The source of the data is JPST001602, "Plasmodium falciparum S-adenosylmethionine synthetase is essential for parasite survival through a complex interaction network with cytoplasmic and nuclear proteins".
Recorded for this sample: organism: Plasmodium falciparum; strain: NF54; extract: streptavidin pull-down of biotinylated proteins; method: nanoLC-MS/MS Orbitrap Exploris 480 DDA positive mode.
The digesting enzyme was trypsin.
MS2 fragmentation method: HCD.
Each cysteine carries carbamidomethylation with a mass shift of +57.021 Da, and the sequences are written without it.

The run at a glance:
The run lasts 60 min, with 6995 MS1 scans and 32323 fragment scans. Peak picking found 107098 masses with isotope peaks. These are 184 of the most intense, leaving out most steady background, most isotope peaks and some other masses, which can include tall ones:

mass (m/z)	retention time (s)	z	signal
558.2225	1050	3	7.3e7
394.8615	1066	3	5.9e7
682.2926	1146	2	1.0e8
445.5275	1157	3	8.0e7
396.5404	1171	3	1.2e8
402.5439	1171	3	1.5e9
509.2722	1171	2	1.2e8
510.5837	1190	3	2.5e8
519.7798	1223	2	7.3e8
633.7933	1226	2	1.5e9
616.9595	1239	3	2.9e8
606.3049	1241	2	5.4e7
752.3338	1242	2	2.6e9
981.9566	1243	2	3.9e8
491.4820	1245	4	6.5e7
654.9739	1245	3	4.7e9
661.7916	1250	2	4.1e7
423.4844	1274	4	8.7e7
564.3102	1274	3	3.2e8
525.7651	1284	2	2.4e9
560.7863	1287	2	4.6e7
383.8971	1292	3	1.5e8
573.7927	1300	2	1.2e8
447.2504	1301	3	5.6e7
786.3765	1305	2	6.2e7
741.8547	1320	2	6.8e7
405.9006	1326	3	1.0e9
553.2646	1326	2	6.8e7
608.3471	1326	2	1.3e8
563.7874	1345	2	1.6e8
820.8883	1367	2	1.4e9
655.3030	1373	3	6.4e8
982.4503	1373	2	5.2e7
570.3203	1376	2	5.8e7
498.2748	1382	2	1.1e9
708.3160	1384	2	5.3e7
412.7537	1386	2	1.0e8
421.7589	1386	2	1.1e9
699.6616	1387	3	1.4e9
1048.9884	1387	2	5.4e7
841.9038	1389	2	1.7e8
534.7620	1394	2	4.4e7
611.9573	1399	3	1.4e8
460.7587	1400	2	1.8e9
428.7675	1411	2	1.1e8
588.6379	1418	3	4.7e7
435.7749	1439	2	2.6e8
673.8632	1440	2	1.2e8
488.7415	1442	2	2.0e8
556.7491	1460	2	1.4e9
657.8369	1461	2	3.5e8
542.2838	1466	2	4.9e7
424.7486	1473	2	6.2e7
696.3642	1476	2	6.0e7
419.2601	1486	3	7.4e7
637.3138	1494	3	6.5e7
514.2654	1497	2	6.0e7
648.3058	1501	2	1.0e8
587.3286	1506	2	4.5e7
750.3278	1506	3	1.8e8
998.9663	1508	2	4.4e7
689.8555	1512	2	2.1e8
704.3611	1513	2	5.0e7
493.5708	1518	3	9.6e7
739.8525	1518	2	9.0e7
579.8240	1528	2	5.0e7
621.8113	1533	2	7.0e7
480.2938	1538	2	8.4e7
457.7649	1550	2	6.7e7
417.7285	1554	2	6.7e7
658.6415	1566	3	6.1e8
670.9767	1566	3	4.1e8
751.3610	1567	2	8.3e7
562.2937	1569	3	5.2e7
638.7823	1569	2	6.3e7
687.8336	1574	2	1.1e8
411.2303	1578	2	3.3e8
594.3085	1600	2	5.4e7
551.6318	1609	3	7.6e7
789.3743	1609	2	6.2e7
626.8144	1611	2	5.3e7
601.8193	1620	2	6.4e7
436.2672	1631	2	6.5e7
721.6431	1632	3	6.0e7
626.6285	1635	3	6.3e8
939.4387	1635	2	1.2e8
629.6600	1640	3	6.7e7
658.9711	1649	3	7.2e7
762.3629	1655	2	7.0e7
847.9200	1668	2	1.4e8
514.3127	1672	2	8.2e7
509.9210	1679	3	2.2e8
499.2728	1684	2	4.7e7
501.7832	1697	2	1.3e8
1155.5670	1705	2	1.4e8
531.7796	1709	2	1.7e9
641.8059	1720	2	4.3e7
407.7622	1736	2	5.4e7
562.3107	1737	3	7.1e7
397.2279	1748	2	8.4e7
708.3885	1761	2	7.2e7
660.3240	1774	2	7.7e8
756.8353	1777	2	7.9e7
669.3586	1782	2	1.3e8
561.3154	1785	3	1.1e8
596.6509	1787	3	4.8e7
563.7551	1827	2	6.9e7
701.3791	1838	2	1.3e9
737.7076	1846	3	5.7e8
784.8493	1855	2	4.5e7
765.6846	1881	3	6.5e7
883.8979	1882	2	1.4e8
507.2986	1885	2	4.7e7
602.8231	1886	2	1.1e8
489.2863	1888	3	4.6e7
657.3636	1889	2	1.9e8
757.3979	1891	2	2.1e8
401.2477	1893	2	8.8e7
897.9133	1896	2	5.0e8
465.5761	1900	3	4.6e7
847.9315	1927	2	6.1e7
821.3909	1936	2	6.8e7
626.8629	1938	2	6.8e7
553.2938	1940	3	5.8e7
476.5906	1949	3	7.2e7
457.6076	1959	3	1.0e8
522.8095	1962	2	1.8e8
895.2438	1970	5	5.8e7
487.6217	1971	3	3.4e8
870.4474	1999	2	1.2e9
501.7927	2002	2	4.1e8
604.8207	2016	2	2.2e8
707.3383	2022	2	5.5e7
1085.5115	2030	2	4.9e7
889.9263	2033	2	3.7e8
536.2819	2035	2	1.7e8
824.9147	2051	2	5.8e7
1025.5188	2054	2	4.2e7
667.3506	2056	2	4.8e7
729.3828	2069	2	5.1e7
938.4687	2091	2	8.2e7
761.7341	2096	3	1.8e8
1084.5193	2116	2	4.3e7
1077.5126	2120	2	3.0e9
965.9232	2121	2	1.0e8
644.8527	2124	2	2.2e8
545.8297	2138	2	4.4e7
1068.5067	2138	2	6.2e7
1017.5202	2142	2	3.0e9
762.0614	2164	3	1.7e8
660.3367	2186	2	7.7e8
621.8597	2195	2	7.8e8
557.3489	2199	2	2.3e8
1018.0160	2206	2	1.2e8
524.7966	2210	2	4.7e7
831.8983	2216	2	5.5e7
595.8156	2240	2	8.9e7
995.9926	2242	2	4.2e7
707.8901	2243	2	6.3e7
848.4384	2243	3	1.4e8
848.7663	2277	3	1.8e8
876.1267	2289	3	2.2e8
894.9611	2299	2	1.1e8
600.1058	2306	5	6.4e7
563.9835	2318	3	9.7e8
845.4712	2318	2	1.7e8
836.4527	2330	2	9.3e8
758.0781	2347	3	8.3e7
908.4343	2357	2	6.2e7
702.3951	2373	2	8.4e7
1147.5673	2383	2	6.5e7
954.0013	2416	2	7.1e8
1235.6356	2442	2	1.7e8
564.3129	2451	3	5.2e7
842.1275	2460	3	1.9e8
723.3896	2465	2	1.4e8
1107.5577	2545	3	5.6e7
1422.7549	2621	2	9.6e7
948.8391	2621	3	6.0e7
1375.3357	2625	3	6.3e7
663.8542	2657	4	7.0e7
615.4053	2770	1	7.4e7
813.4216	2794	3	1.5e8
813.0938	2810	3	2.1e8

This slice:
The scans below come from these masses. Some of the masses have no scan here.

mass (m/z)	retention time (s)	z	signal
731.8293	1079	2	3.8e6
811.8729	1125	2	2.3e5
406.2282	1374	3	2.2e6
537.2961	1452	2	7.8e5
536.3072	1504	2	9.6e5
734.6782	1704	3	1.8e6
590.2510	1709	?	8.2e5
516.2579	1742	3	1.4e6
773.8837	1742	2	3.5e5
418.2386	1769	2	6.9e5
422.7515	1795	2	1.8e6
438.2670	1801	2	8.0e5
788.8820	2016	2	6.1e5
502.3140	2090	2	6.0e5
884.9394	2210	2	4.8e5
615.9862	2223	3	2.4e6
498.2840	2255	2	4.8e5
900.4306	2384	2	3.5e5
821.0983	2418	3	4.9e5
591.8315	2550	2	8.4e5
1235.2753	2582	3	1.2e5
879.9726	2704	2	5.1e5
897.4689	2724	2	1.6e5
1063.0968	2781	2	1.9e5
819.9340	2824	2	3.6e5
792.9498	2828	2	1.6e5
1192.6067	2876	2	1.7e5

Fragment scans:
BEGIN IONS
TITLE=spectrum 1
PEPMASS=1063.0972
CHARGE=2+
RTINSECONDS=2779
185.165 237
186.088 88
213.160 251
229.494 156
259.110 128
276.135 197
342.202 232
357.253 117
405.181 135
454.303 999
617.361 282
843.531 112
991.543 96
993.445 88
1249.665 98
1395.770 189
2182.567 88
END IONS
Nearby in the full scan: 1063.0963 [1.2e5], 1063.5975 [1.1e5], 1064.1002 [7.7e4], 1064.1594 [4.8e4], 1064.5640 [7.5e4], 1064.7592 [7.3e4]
Peptide call: IVEFQLFNQYIIYPPLK
Certainty: confident, 99%
Interpreted peaks:
454.303: y4
617.361: y5
213.160: b2
185.165: a2
342.202: b3
276.135: int FQ
1395.770: y11
357.253: y3
843.531: y7
991.543: b8

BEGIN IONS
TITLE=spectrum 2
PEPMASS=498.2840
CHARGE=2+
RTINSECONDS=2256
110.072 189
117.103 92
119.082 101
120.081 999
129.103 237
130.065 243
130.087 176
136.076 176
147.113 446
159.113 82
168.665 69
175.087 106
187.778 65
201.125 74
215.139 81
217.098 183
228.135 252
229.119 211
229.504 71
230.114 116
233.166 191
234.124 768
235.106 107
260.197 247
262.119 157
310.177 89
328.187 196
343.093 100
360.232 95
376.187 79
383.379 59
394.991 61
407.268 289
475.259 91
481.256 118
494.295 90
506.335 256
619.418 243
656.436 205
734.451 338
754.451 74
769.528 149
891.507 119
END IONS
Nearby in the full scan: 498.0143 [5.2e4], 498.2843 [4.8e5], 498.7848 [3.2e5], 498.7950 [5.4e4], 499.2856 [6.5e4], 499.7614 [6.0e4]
Peptide call: NFDIVFLK
Certainty: confident, 99%
Interpreted peaks:
120.081: imm. F
234.124: a2
147.113: y1
734.451: y6
407.268: y3
506.335: y4
260.197: y2
619.418: y5
129.103: y1-18
229.119: int DI
328.187: int DIV
130.087: y1-17
262.119: b2
360.232: int IVF
475.259: int FDIV
376.187: int FDI
201.125: int DI-28

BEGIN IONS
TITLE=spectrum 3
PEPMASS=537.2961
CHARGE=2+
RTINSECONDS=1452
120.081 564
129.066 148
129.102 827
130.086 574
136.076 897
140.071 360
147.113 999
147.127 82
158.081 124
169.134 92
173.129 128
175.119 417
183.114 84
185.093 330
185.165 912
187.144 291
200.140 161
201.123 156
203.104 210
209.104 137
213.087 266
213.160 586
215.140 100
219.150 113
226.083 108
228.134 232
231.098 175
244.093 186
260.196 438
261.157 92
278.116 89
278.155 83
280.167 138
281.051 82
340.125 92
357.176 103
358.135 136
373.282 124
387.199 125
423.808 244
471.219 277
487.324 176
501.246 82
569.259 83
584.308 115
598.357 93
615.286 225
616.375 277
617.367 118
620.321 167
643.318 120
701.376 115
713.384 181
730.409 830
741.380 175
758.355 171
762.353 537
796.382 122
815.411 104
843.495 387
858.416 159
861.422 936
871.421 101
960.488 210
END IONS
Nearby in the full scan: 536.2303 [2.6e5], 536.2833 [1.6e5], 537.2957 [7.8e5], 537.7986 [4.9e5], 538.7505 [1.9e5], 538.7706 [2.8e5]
Peptide call: ETLNENLIK
Certainty: confident, 99%
Interpreted peaks:
147.113: y1
730.409: y6
129.102: y1-18
130.086: y1-17
260.196: y2
843.495: y7
471.219: int LNEN
213.087: b2-18
203.104: a2
713.384: y6-17
487.324: y4
231.098: b2
358.135: int NEN
373.282: y3
796.382: b7-18
357.176: int LNE
598.357: y5-18
340.125: int NEN-18
569.259: b5-18

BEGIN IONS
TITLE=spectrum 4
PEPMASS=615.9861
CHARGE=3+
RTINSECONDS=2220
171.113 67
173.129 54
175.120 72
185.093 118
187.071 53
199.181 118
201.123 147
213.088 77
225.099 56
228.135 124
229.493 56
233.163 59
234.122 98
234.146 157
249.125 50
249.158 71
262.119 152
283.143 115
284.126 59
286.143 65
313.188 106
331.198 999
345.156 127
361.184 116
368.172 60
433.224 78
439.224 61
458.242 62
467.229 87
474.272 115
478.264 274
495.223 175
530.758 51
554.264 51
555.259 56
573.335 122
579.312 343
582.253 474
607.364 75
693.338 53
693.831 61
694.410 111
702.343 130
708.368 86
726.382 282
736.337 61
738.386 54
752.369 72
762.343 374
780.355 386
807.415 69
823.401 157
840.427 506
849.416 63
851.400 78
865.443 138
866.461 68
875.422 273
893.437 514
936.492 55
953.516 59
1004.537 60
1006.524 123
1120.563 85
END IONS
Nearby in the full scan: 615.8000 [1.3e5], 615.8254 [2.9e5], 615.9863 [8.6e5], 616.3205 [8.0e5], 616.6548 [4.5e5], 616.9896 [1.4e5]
Peptide call: DLEHSPTLINFTFPSK
Certainty: confident, 99%
Interpreted peaks:
331.198: y3
893.437: b8
840.427: y7
582.253: b5
780.355: b7
762.343: b7-18
579.312: y5
726.382: y6
478.264: y4
875.422: b8-18
495.223: b4
823.401: y7-17
234.146: y2
262.119: int NF
201.123: a2
865.443: a8
228.135: int IN
1006.524: b9
185.093: int SP
313.188: y3-18
234.122: int NF-28
467.229: a4
708.368: y6-18
1120.563: b10
286.143: int SPT
953.516: y8
225.099: int HS
936.492: y8-17
249.125: int FT

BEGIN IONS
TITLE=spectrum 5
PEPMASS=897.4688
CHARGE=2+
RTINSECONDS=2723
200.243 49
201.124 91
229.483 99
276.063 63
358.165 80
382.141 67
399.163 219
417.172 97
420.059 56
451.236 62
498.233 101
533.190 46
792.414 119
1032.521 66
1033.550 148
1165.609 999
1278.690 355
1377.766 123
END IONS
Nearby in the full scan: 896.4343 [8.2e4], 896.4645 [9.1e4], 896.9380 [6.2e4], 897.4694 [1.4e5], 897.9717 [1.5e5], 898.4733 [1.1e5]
Peptide call: SNNTVLPYLPMLFER
Certainty: probable, 90%
Interpreted peaks:
1165.609: y9
1278.690: y10
399.163: b4-18
1377.766: y11
792.414: y6
498.233: b5-18
417.172: b4
201.124: int TV
451.236: y3

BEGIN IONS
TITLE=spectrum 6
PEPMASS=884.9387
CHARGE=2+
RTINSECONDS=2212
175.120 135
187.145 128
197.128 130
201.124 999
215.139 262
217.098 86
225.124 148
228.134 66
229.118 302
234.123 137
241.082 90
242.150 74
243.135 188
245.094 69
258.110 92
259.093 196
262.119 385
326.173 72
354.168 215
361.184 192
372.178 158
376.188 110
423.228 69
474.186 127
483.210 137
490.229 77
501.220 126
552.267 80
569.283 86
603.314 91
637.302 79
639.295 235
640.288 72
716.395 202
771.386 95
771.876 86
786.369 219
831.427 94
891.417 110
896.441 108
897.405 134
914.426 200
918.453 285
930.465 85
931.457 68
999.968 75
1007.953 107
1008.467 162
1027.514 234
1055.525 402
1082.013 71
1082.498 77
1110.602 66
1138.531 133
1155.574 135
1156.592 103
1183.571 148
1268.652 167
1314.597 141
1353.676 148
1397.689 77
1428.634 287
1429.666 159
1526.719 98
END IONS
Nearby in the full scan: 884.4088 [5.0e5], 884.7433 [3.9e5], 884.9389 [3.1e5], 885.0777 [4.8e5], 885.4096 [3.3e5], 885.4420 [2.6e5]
Peptide call: ELEELQIQFSEFEK
Certainty: confident, 99%
Interpreted peaks:
215.139: a2
639.295: y5
1027.514: y8
786.369: y6
354.168: b3-18
914.426: y7
243.135: b2
1268.652: y10
372.178: b3
225.124: b2-18
483.210: b4-18
1155.574: y9
897.405: y7-17
1138.531: y9-17
501.220: b4
1526.719: y12
569.283: y9-18(2+)
552.267: y4
1397.689: y11
423.228: y3
Apparently also in the isolation window: DIFNFSEQEINMQHSDILEGER (3+, m/z 884.41): y1 175.120, b2 229.118, y3 361.184, b3 376.188, b4 490.229, y5 603.314, b5 637.302, y6 716.395, y7 831.427, y8 918.453, y10 1183.571

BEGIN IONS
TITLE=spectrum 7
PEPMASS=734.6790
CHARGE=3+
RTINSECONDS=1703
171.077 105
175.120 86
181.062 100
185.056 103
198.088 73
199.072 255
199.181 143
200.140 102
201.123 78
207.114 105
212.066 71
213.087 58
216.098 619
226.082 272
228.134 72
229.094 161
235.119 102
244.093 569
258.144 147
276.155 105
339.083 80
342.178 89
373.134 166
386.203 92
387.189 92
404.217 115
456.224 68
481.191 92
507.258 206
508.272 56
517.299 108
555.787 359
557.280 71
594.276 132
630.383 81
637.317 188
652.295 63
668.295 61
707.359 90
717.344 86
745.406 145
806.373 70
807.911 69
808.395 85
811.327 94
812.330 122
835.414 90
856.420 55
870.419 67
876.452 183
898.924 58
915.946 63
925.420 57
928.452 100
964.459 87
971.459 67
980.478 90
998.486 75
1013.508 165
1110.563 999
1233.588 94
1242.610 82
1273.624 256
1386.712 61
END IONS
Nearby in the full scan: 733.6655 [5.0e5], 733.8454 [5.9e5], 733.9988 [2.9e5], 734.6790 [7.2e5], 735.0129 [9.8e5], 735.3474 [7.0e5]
Peptide call: NEETNNNLYPHMDIIQEK
Certainty: confident, 99%
Interpreted peaks:
1110.563: y9
216.098: a2
244.093: b2
555.787: y9(2+)
226.082: b2-18
1273.624: y10
507.258: y8(2+)
637.317: y10(2+)
876.452: y7
373.134: b3
1013.508: y8
229.094: int NN
258.144: y2-18
745.406: y6
594.276: int PHMDI
404.217: y3
517.299: y4
276.155: y2
235.119: int PH
200.140: int NL-28
386.203: y3-18
481.191: int PHMD
387.189: y3-17
707.359: int PHMDII
342.178: int NNL
630.383: y5
228.134: int NL
807.911: y13(2+)
456.224: int NNNL
971.459: y16-17(2+)
1386.712: y11
856.420: y14-17(2+)

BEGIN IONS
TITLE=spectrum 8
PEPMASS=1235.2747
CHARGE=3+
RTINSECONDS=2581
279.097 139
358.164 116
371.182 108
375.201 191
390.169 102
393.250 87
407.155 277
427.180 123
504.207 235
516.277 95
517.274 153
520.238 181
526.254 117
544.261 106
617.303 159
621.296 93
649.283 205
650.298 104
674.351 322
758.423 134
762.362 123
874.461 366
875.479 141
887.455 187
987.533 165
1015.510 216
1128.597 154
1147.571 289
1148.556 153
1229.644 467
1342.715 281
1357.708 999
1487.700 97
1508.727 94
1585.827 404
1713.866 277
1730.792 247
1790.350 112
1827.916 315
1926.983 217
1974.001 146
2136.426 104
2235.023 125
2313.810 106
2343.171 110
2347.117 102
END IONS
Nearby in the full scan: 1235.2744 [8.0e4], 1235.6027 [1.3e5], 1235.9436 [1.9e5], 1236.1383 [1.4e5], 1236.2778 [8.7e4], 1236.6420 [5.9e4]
Peptide call: DYQLEIVENEHVNFPYENIPICISIGEINNK
Certainty: probable, 90%
Interpreted peaks:
1357.708: y12
874.461: y8
674.351: y6
1147.571: y10
1713.866: y15
407.155: b3
1730.792: b14
504.207: int PYEN
649.283: b5
375.201: y3
520.238: b4
987.533: y9
1974.001: y17
279.097: b2
762.362: b6
2347.117: b19

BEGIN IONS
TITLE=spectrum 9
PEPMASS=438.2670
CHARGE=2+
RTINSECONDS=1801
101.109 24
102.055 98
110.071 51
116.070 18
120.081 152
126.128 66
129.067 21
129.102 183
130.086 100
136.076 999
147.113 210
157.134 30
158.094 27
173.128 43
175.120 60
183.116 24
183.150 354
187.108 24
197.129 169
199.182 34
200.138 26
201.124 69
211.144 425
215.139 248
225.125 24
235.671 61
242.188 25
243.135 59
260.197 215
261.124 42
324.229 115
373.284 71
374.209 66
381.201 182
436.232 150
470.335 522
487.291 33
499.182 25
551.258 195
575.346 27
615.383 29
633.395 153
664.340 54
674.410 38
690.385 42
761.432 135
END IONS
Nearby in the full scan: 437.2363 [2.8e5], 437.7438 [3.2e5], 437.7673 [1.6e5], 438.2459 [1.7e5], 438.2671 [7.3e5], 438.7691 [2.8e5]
Peptide call: ELYPLIK
Certainty: confident, 99%
Interpreted peaks:
136.076: imm. Y
470.335: y4
211.144: int PL
183.150: int PL-28
215.139: a2
260.197: y2
147.113: y1
129.102: y1-18
633.395: y5
324.229: int PLI
130.086: y1-17
102.055: a1
373.284: y3
374.209: int LYP
235.671: y4(2+)
243.135: b2
261.124: int YP
487.291: int LYPL
242.188: y2-18
225.125: b2-18
101.109: imm. K

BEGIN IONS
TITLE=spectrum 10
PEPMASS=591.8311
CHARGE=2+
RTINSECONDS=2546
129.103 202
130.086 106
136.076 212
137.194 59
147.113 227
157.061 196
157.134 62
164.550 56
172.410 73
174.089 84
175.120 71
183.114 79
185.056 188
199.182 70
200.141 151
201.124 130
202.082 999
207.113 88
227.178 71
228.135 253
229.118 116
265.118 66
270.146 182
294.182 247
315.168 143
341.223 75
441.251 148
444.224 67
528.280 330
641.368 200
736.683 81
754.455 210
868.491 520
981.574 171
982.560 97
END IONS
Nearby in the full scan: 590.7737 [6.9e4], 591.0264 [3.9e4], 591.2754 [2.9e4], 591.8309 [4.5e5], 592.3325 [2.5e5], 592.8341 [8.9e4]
Peptide call: SNINLLSFFK
Certainty: confident, 99%
Interpreted peaks:
202.082: b2
868.491: y7
528.280: y4
228.135: int NI
294.182: y2
147.113: y1
754.455: y6
129.103: y1-18
641.368: y5
185.056: b2-17
981.574: y8
200.141: int NI-28
441.251: y3
315.168: b3
201.124: int LS
130.086: y1-17
174.089: a2
183.114: int LS-18

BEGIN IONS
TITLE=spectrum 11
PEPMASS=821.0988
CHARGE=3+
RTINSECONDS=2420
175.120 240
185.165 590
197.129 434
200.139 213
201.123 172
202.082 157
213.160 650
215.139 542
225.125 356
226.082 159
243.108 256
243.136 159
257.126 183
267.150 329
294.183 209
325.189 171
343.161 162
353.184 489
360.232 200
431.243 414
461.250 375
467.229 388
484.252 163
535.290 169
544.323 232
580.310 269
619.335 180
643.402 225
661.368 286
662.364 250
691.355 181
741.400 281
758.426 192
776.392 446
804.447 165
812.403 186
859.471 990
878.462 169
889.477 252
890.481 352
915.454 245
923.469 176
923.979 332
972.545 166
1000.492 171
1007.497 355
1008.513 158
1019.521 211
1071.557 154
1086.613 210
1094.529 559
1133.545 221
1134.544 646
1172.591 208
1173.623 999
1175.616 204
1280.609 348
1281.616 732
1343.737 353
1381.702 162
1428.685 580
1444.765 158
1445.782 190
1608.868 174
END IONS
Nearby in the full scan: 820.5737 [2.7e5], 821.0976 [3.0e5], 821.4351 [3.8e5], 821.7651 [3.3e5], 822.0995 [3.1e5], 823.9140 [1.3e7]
Peptide call: ELQNIQQYTGISNITDVLHFK
Certainty: confident, 99%
Interpreted peaks:
1173.623: y10
859.471: y7
215.139: a2
353.184: b3-18
431.243: y3
467.229: b4-18
225.125: b2-18
1343.737: y12
923.979: y16-17(2+)
741.400: y6-17
580.310: b5-18
544.323: y4
643.402: y5
1086.613: y9
294.183: y2
758.426: y6
923.469: y16-18(2+)
1000.492: b8-17
535.290: y9-17(2+)
972.545: y8
484.252: int QNIQ
243.136: b2
1444.765: y13

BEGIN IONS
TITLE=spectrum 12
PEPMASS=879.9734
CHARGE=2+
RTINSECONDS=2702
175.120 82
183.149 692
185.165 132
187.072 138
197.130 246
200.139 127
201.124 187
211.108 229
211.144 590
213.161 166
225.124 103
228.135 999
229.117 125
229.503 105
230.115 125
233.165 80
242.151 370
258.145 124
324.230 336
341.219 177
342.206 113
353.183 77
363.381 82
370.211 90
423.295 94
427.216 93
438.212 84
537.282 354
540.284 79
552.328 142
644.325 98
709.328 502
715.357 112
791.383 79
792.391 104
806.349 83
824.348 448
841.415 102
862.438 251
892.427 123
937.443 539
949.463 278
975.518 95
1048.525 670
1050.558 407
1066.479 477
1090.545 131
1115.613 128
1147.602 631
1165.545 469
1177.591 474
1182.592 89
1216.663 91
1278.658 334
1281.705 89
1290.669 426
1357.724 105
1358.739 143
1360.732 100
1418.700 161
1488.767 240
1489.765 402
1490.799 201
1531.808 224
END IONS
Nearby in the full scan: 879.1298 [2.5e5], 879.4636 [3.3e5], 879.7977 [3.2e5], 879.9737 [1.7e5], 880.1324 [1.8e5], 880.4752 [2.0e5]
Peptide call: VQLQLSDIFYEIYK
Certainty: confident, 99%
Interpreted peaks:
228.135: b2
1177.591: y9
1290.669: y10
862.438: y6
211.108: b2-17
1531.808: y12
341.219: b3
1418.700: y11
1090.545: y8
200.139: a2
715.357: y5
975.518: y7
370.211: int QLQ

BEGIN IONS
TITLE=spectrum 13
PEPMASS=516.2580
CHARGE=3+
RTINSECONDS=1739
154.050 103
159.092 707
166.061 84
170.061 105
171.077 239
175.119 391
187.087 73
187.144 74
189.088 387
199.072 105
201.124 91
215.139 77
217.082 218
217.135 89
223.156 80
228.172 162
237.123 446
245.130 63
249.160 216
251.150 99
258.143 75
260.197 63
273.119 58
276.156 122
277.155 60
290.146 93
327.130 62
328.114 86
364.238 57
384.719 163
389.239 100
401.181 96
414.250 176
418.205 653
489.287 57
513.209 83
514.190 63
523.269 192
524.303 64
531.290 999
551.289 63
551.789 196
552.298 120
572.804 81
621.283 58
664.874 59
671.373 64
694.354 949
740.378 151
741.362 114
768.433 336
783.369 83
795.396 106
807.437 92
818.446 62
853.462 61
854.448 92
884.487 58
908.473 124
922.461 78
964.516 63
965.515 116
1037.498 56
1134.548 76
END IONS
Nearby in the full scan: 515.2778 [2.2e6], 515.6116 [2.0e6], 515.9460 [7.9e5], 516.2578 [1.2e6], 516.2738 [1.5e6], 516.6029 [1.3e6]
Peptide call: ESWVHINEYIEK
Certainty: confident, 99%
Interpreted peaks:
159.092: imm. W
189.088: a2
217.082: b2
523.269: y8(2+)
908.473: y7
276.156: y2
552.298: y4
795.396: y6
199.072: b2-18
389.239: y3
572.804: y9(2+)
258.143: y2-18
621.283: b5-18

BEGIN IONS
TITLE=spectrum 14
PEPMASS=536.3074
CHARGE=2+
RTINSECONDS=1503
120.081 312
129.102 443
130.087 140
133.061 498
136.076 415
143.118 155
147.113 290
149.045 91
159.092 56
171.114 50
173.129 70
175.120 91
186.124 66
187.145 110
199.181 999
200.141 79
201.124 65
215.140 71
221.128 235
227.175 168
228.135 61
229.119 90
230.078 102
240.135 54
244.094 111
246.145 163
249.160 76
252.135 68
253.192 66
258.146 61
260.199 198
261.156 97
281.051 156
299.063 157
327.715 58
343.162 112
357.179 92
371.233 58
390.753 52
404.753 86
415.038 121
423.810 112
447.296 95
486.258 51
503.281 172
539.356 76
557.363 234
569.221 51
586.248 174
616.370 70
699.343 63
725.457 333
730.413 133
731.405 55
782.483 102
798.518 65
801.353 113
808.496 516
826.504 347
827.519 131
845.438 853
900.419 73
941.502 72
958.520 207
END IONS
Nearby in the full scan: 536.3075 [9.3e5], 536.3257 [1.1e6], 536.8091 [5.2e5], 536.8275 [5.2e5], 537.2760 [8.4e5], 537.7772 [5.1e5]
Peptide call: IIDNINEIK
Certainty: confident, 99%
Interpreted peaks:
199.181: a2
845.438: y7
129.102: y1-18
147.113: y1
958.520: y8
260.199: y2
503.281: y4
227.175: b2
130.087: y1-17
730.413: y6
343.162: int IDN
357.179: int INE
941.502: y8-17
616.370: y5
371.233: y3-18
486.258: y4-17

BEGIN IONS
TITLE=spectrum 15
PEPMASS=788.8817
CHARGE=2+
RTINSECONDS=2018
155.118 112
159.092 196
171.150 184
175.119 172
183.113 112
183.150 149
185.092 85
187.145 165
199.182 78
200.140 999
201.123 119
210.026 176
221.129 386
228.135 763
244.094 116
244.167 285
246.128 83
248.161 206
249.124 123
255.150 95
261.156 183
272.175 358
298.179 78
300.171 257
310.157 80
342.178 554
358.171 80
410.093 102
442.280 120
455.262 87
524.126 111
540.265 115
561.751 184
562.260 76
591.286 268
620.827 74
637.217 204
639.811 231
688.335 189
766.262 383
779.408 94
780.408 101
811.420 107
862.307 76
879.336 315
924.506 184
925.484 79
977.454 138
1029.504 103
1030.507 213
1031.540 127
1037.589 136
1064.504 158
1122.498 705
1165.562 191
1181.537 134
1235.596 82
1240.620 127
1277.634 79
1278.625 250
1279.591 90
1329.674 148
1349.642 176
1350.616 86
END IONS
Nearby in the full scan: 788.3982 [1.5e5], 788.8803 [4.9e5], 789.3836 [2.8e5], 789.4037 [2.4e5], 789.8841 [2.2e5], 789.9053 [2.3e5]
Peptide call: none found

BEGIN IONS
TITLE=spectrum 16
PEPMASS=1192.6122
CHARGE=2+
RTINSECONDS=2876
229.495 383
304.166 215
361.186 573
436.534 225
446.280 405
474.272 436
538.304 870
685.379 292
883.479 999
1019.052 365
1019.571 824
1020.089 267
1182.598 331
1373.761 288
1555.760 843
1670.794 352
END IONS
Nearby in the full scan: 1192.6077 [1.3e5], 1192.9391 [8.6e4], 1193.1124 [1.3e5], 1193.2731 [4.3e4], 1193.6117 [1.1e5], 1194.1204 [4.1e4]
Peptide call: GVFGIIQNPFENGQPTFPFFK
Certainty: probable, 90%
Interpreted peaks:
883.479: y7
538.304: y4
1555.760: y13
361.186: b4
474.272: b5
446.280: a5
1182.598: y10
685.379: y5
304.166: b3

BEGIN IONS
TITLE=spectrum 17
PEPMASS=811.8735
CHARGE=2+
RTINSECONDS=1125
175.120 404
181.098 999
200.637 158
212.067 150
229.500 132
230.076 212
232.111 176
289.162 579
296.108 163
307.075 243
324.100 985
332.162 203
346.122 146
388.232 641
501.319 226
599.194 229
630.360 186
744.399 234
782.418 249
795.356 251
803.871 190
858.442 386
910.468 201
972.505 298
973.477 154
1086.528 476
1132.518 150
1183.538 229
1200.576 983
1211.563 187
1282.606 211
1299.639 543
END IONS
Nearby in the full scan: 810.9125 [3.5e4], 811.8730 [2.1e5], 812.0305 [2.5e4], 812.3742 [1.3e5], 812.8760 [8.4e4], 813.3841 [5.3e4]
Peptide call: YCVNNNNNEIVNR
Certainty: confident, 99%
Interpreted peaks:
324.100: b2
1200.576: y10
388.232: y3
289.162: y2
1299.639: y11
1086.528: y9
175.120: y1
858.442: y7
972.505: y8
744.399: y6
1183.538: y10-17
501.319: y4
1282.606: y11-17
630.360: y5
296.108: a2

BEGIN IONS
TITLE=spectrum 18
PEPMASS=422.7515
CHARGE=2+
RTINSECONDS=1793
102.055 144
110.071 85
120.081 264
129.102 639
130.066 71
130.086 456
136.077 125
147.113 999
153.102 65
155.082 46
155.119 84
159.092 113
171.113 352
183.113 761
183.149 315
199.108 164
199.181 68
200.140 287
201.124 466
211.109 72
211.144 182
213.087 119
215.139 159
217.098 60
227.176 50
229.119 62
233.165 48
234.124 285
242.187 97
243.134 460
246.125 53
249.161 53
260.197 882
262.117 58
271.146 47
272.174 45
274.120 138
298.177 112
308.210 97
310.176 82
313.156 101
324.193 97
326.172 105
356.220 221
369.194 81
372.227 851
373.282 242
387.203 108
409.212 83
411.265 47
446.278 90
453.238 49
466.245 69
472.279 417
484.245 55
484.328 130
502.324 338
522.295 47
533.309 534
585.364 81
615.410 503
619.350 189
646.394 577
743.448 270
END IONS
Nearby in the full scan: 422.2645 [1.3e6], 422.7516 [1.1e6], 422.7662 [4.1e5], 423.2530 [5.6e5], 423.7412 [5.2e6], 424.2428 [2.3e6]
Peptide call: TPLSWIK
Certainty: confident, 99%
Interpreted peaks:
147.113: y1
260.197: y2
372.227: y6(2+)
129.102: y1-18
646.394: y5
533.309: y4
130.086: y1-17
171.113: a2
743.448: y6
199.108: b2
159.092: imm. W
298.177: int PLS
387.203: int LSW
242.187: y2-18
446.278: y3
369.194: int LSW-18

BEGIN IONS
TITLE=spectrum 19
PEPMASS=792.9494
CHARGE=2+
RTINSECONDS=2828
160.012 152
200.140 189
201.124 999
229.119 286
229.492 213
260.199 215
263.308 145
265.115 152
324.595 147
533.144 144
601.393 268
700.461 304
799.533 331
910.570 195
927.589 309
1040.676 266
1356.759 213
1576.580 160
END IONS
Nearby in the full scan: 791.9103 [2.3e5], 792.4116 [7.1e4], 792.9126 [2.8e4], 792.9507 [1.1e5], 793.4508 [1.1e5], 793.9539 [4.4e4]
Peptide call: DLSN[Deamidated]NIQVVLDLLK
Certainty: possible, 55%
Next best: DLSNN[Deamidated]IQVVLDLLK - unlikely, 30%
Interpreted peaks for the leading candidate:
201.124: a2
799.533: y7
927.589: y8
700.461: y6
229.119: b2
601.393: y5
1040.676: y9
260.199: y2
910.570: y8-17

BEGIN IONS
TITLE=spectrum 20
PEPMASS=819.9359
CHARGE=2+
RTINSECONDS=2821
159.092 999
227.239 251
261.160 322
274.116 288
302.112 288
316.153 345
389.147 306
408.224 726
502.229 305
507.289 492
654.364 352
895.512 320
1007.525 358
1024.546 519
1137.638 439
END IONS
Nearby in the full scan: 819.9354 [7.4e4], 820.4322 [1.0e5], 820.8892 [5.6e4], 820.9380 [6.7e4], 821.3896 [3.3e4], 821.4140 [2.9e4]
Peptide call: ISDWLEQLFVFNK
Certainty: confident, 99%
Interpreted peaks:
159.092: imm. W
408.224: y3
1024.546: y8
507.289: y4
1137.638: y9
1007.525: y8-17
654.364: y5
316.153: b3
261.160: y2
895.512: y7
389.147: int SDW
502.229: b4

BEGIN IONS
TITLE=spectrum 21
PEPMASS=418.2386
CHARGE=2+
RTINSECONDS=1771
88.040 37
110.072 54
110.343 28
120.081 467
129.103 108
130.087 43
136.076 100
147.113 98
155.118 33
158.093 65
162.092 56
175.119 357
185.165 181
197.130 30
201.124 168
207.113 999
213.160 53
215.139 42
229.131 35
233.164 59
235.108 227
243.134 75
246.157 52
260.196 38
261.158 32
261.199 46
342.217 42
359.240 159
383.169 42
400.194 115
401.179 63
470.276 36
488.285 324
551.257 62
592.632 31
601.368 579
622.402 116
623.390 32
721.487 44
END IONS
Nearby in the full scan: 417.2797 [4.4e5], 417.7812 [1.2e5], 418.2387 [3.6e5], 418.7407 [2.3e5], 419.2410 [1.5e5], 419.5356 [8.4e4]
Peptide call: SFLELAR
Certainty: confident, 99%
Interpreted peaks:
207.113: a2
601.368: y5
120.081: imm. F
175.119: y1
488.285: y4
235.108: b2
359.240: y3
243.134: int LE
158.093: y1-17
233.164: int FL-28
246.157: y2
215.139: int LE-28
342.217: y3-17
470.276: y4-18
229.131: y2-17
261.158: int FL

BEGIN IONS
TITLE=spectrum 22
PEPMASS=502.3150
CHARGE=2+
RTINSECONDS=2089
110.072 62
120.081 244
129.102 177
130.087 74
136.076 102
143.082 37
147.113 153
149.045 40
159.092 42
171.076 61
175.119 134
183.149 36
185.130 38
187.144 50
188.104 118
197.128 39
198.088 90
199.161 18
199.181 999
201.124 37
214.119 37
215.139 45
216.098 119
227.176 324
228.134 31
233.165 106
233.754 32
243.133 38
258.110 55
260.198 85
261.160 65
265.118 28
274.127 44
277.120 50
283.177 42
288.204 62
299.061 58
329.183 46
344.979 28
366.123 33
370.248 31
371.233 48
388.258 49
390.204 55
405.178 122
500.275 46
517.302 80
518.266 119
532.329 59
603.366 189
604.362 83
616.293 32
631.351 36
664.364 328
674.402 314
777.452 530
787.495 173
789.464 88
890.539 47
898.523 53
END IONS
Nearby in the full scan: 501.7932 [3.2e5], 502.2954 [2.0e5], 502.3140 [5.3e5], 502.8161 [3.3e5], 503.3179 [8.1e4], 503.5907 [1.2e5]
Peptide call: LIIFEQLK
Certainty: confident, 99%
Interpreted peaks:
199.181: a2
777.452: y6
664.364: y5
227.176: b2
120.081: imm. F
129.102: y1-18
147.113: y1
405.178: int FEQ
518.266: int IFEQ
233.165: int IF-28
260.198: y2
517.302: y4
130.087: y1-17
261.160: int IF
390.204: int IFE
258.110: int EQ
277.120: int FE
388.258: y3
371.233: y3-17
890.539: y7
500.275: y4-17
370.248: y3-18

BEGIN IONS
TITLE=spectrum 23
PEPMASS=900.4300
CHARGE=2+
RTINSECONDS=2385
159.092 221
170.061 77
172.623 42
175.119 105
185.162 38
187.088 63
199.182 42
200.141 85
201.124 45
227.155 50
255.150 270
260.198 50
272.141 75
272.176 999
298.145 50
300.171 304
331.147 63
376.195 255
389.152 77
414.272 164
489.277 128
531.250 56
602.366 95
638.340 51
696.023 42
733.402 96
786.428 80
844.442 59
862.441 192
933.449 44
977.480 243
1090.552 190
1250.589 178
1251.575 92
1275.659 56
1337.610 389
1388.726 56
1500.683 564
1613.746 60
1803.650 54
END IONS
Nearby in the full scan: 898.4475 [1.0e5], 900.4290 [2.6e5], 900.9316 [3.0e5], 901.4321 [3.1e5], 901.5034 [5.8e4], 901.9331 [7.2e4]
Peptide call: WIYSCLDEMLISNR
Certainty: confident, 99%
Interpreted peaks:
272.176: a2
1500.683: y12
1337.610: y11
300.171: b2
376.195: y3
977.480: y8
159.092: imm. W
862.441: y7
1090.552: y9
1250.589: y10
489.277: y4
175.119: y1
733.402: y6
602.366: y5
389.152: int CLD
1613.746: y13
844.442: y7-18
201.124: int IS

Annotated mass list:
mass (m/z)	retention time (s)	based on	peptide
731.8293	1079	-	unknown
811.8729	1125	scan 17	YCVNNNNNEIVNR
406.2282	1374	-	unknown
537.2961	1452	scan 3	ETLNENLIK
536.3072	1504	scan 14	IIDNINEIK
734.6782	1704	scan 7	NEETNNNLYPHMDIIQEK
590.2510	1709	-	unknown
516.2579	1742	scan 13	ESWVHINEYIEK
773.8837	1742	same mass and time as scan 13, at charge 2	ESWVHINEYIEK
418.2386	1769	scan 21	SFLELAR
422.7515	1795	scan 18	TPLSWIK
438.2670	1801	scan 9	ELYPLIK
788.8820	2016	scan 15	unknown
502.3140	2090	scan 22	LIIFEQLK
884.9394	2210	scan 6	ELEELQIQFSEFEK
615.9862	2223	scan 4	DLEHSPTLINFTFPSK
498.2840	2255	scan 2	NFDIVFLK
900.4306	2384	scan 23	WIYSCLDEMLISNR
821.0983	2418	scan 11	ELQNIQQYTGISNITDVLHFK
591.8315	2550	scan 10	SNINLLSFFK
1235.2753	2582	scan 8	DYQLEIVENEHVNFPYENIPICISIGEINNK
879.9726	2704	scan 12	VQLQLSDIFYEIYK
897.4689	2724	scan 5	SNNTVLPYLPMLFER
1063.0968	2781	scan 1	IVEFQLFNQYIIYPPLK
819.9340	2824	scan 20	ISDWLEQLFVFNK
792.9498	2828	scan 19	DLSN[Deamidated]NIQVVLDLLK (uncertain)
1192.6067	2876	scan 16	GVFGIIQNPFENGQPTFPFFK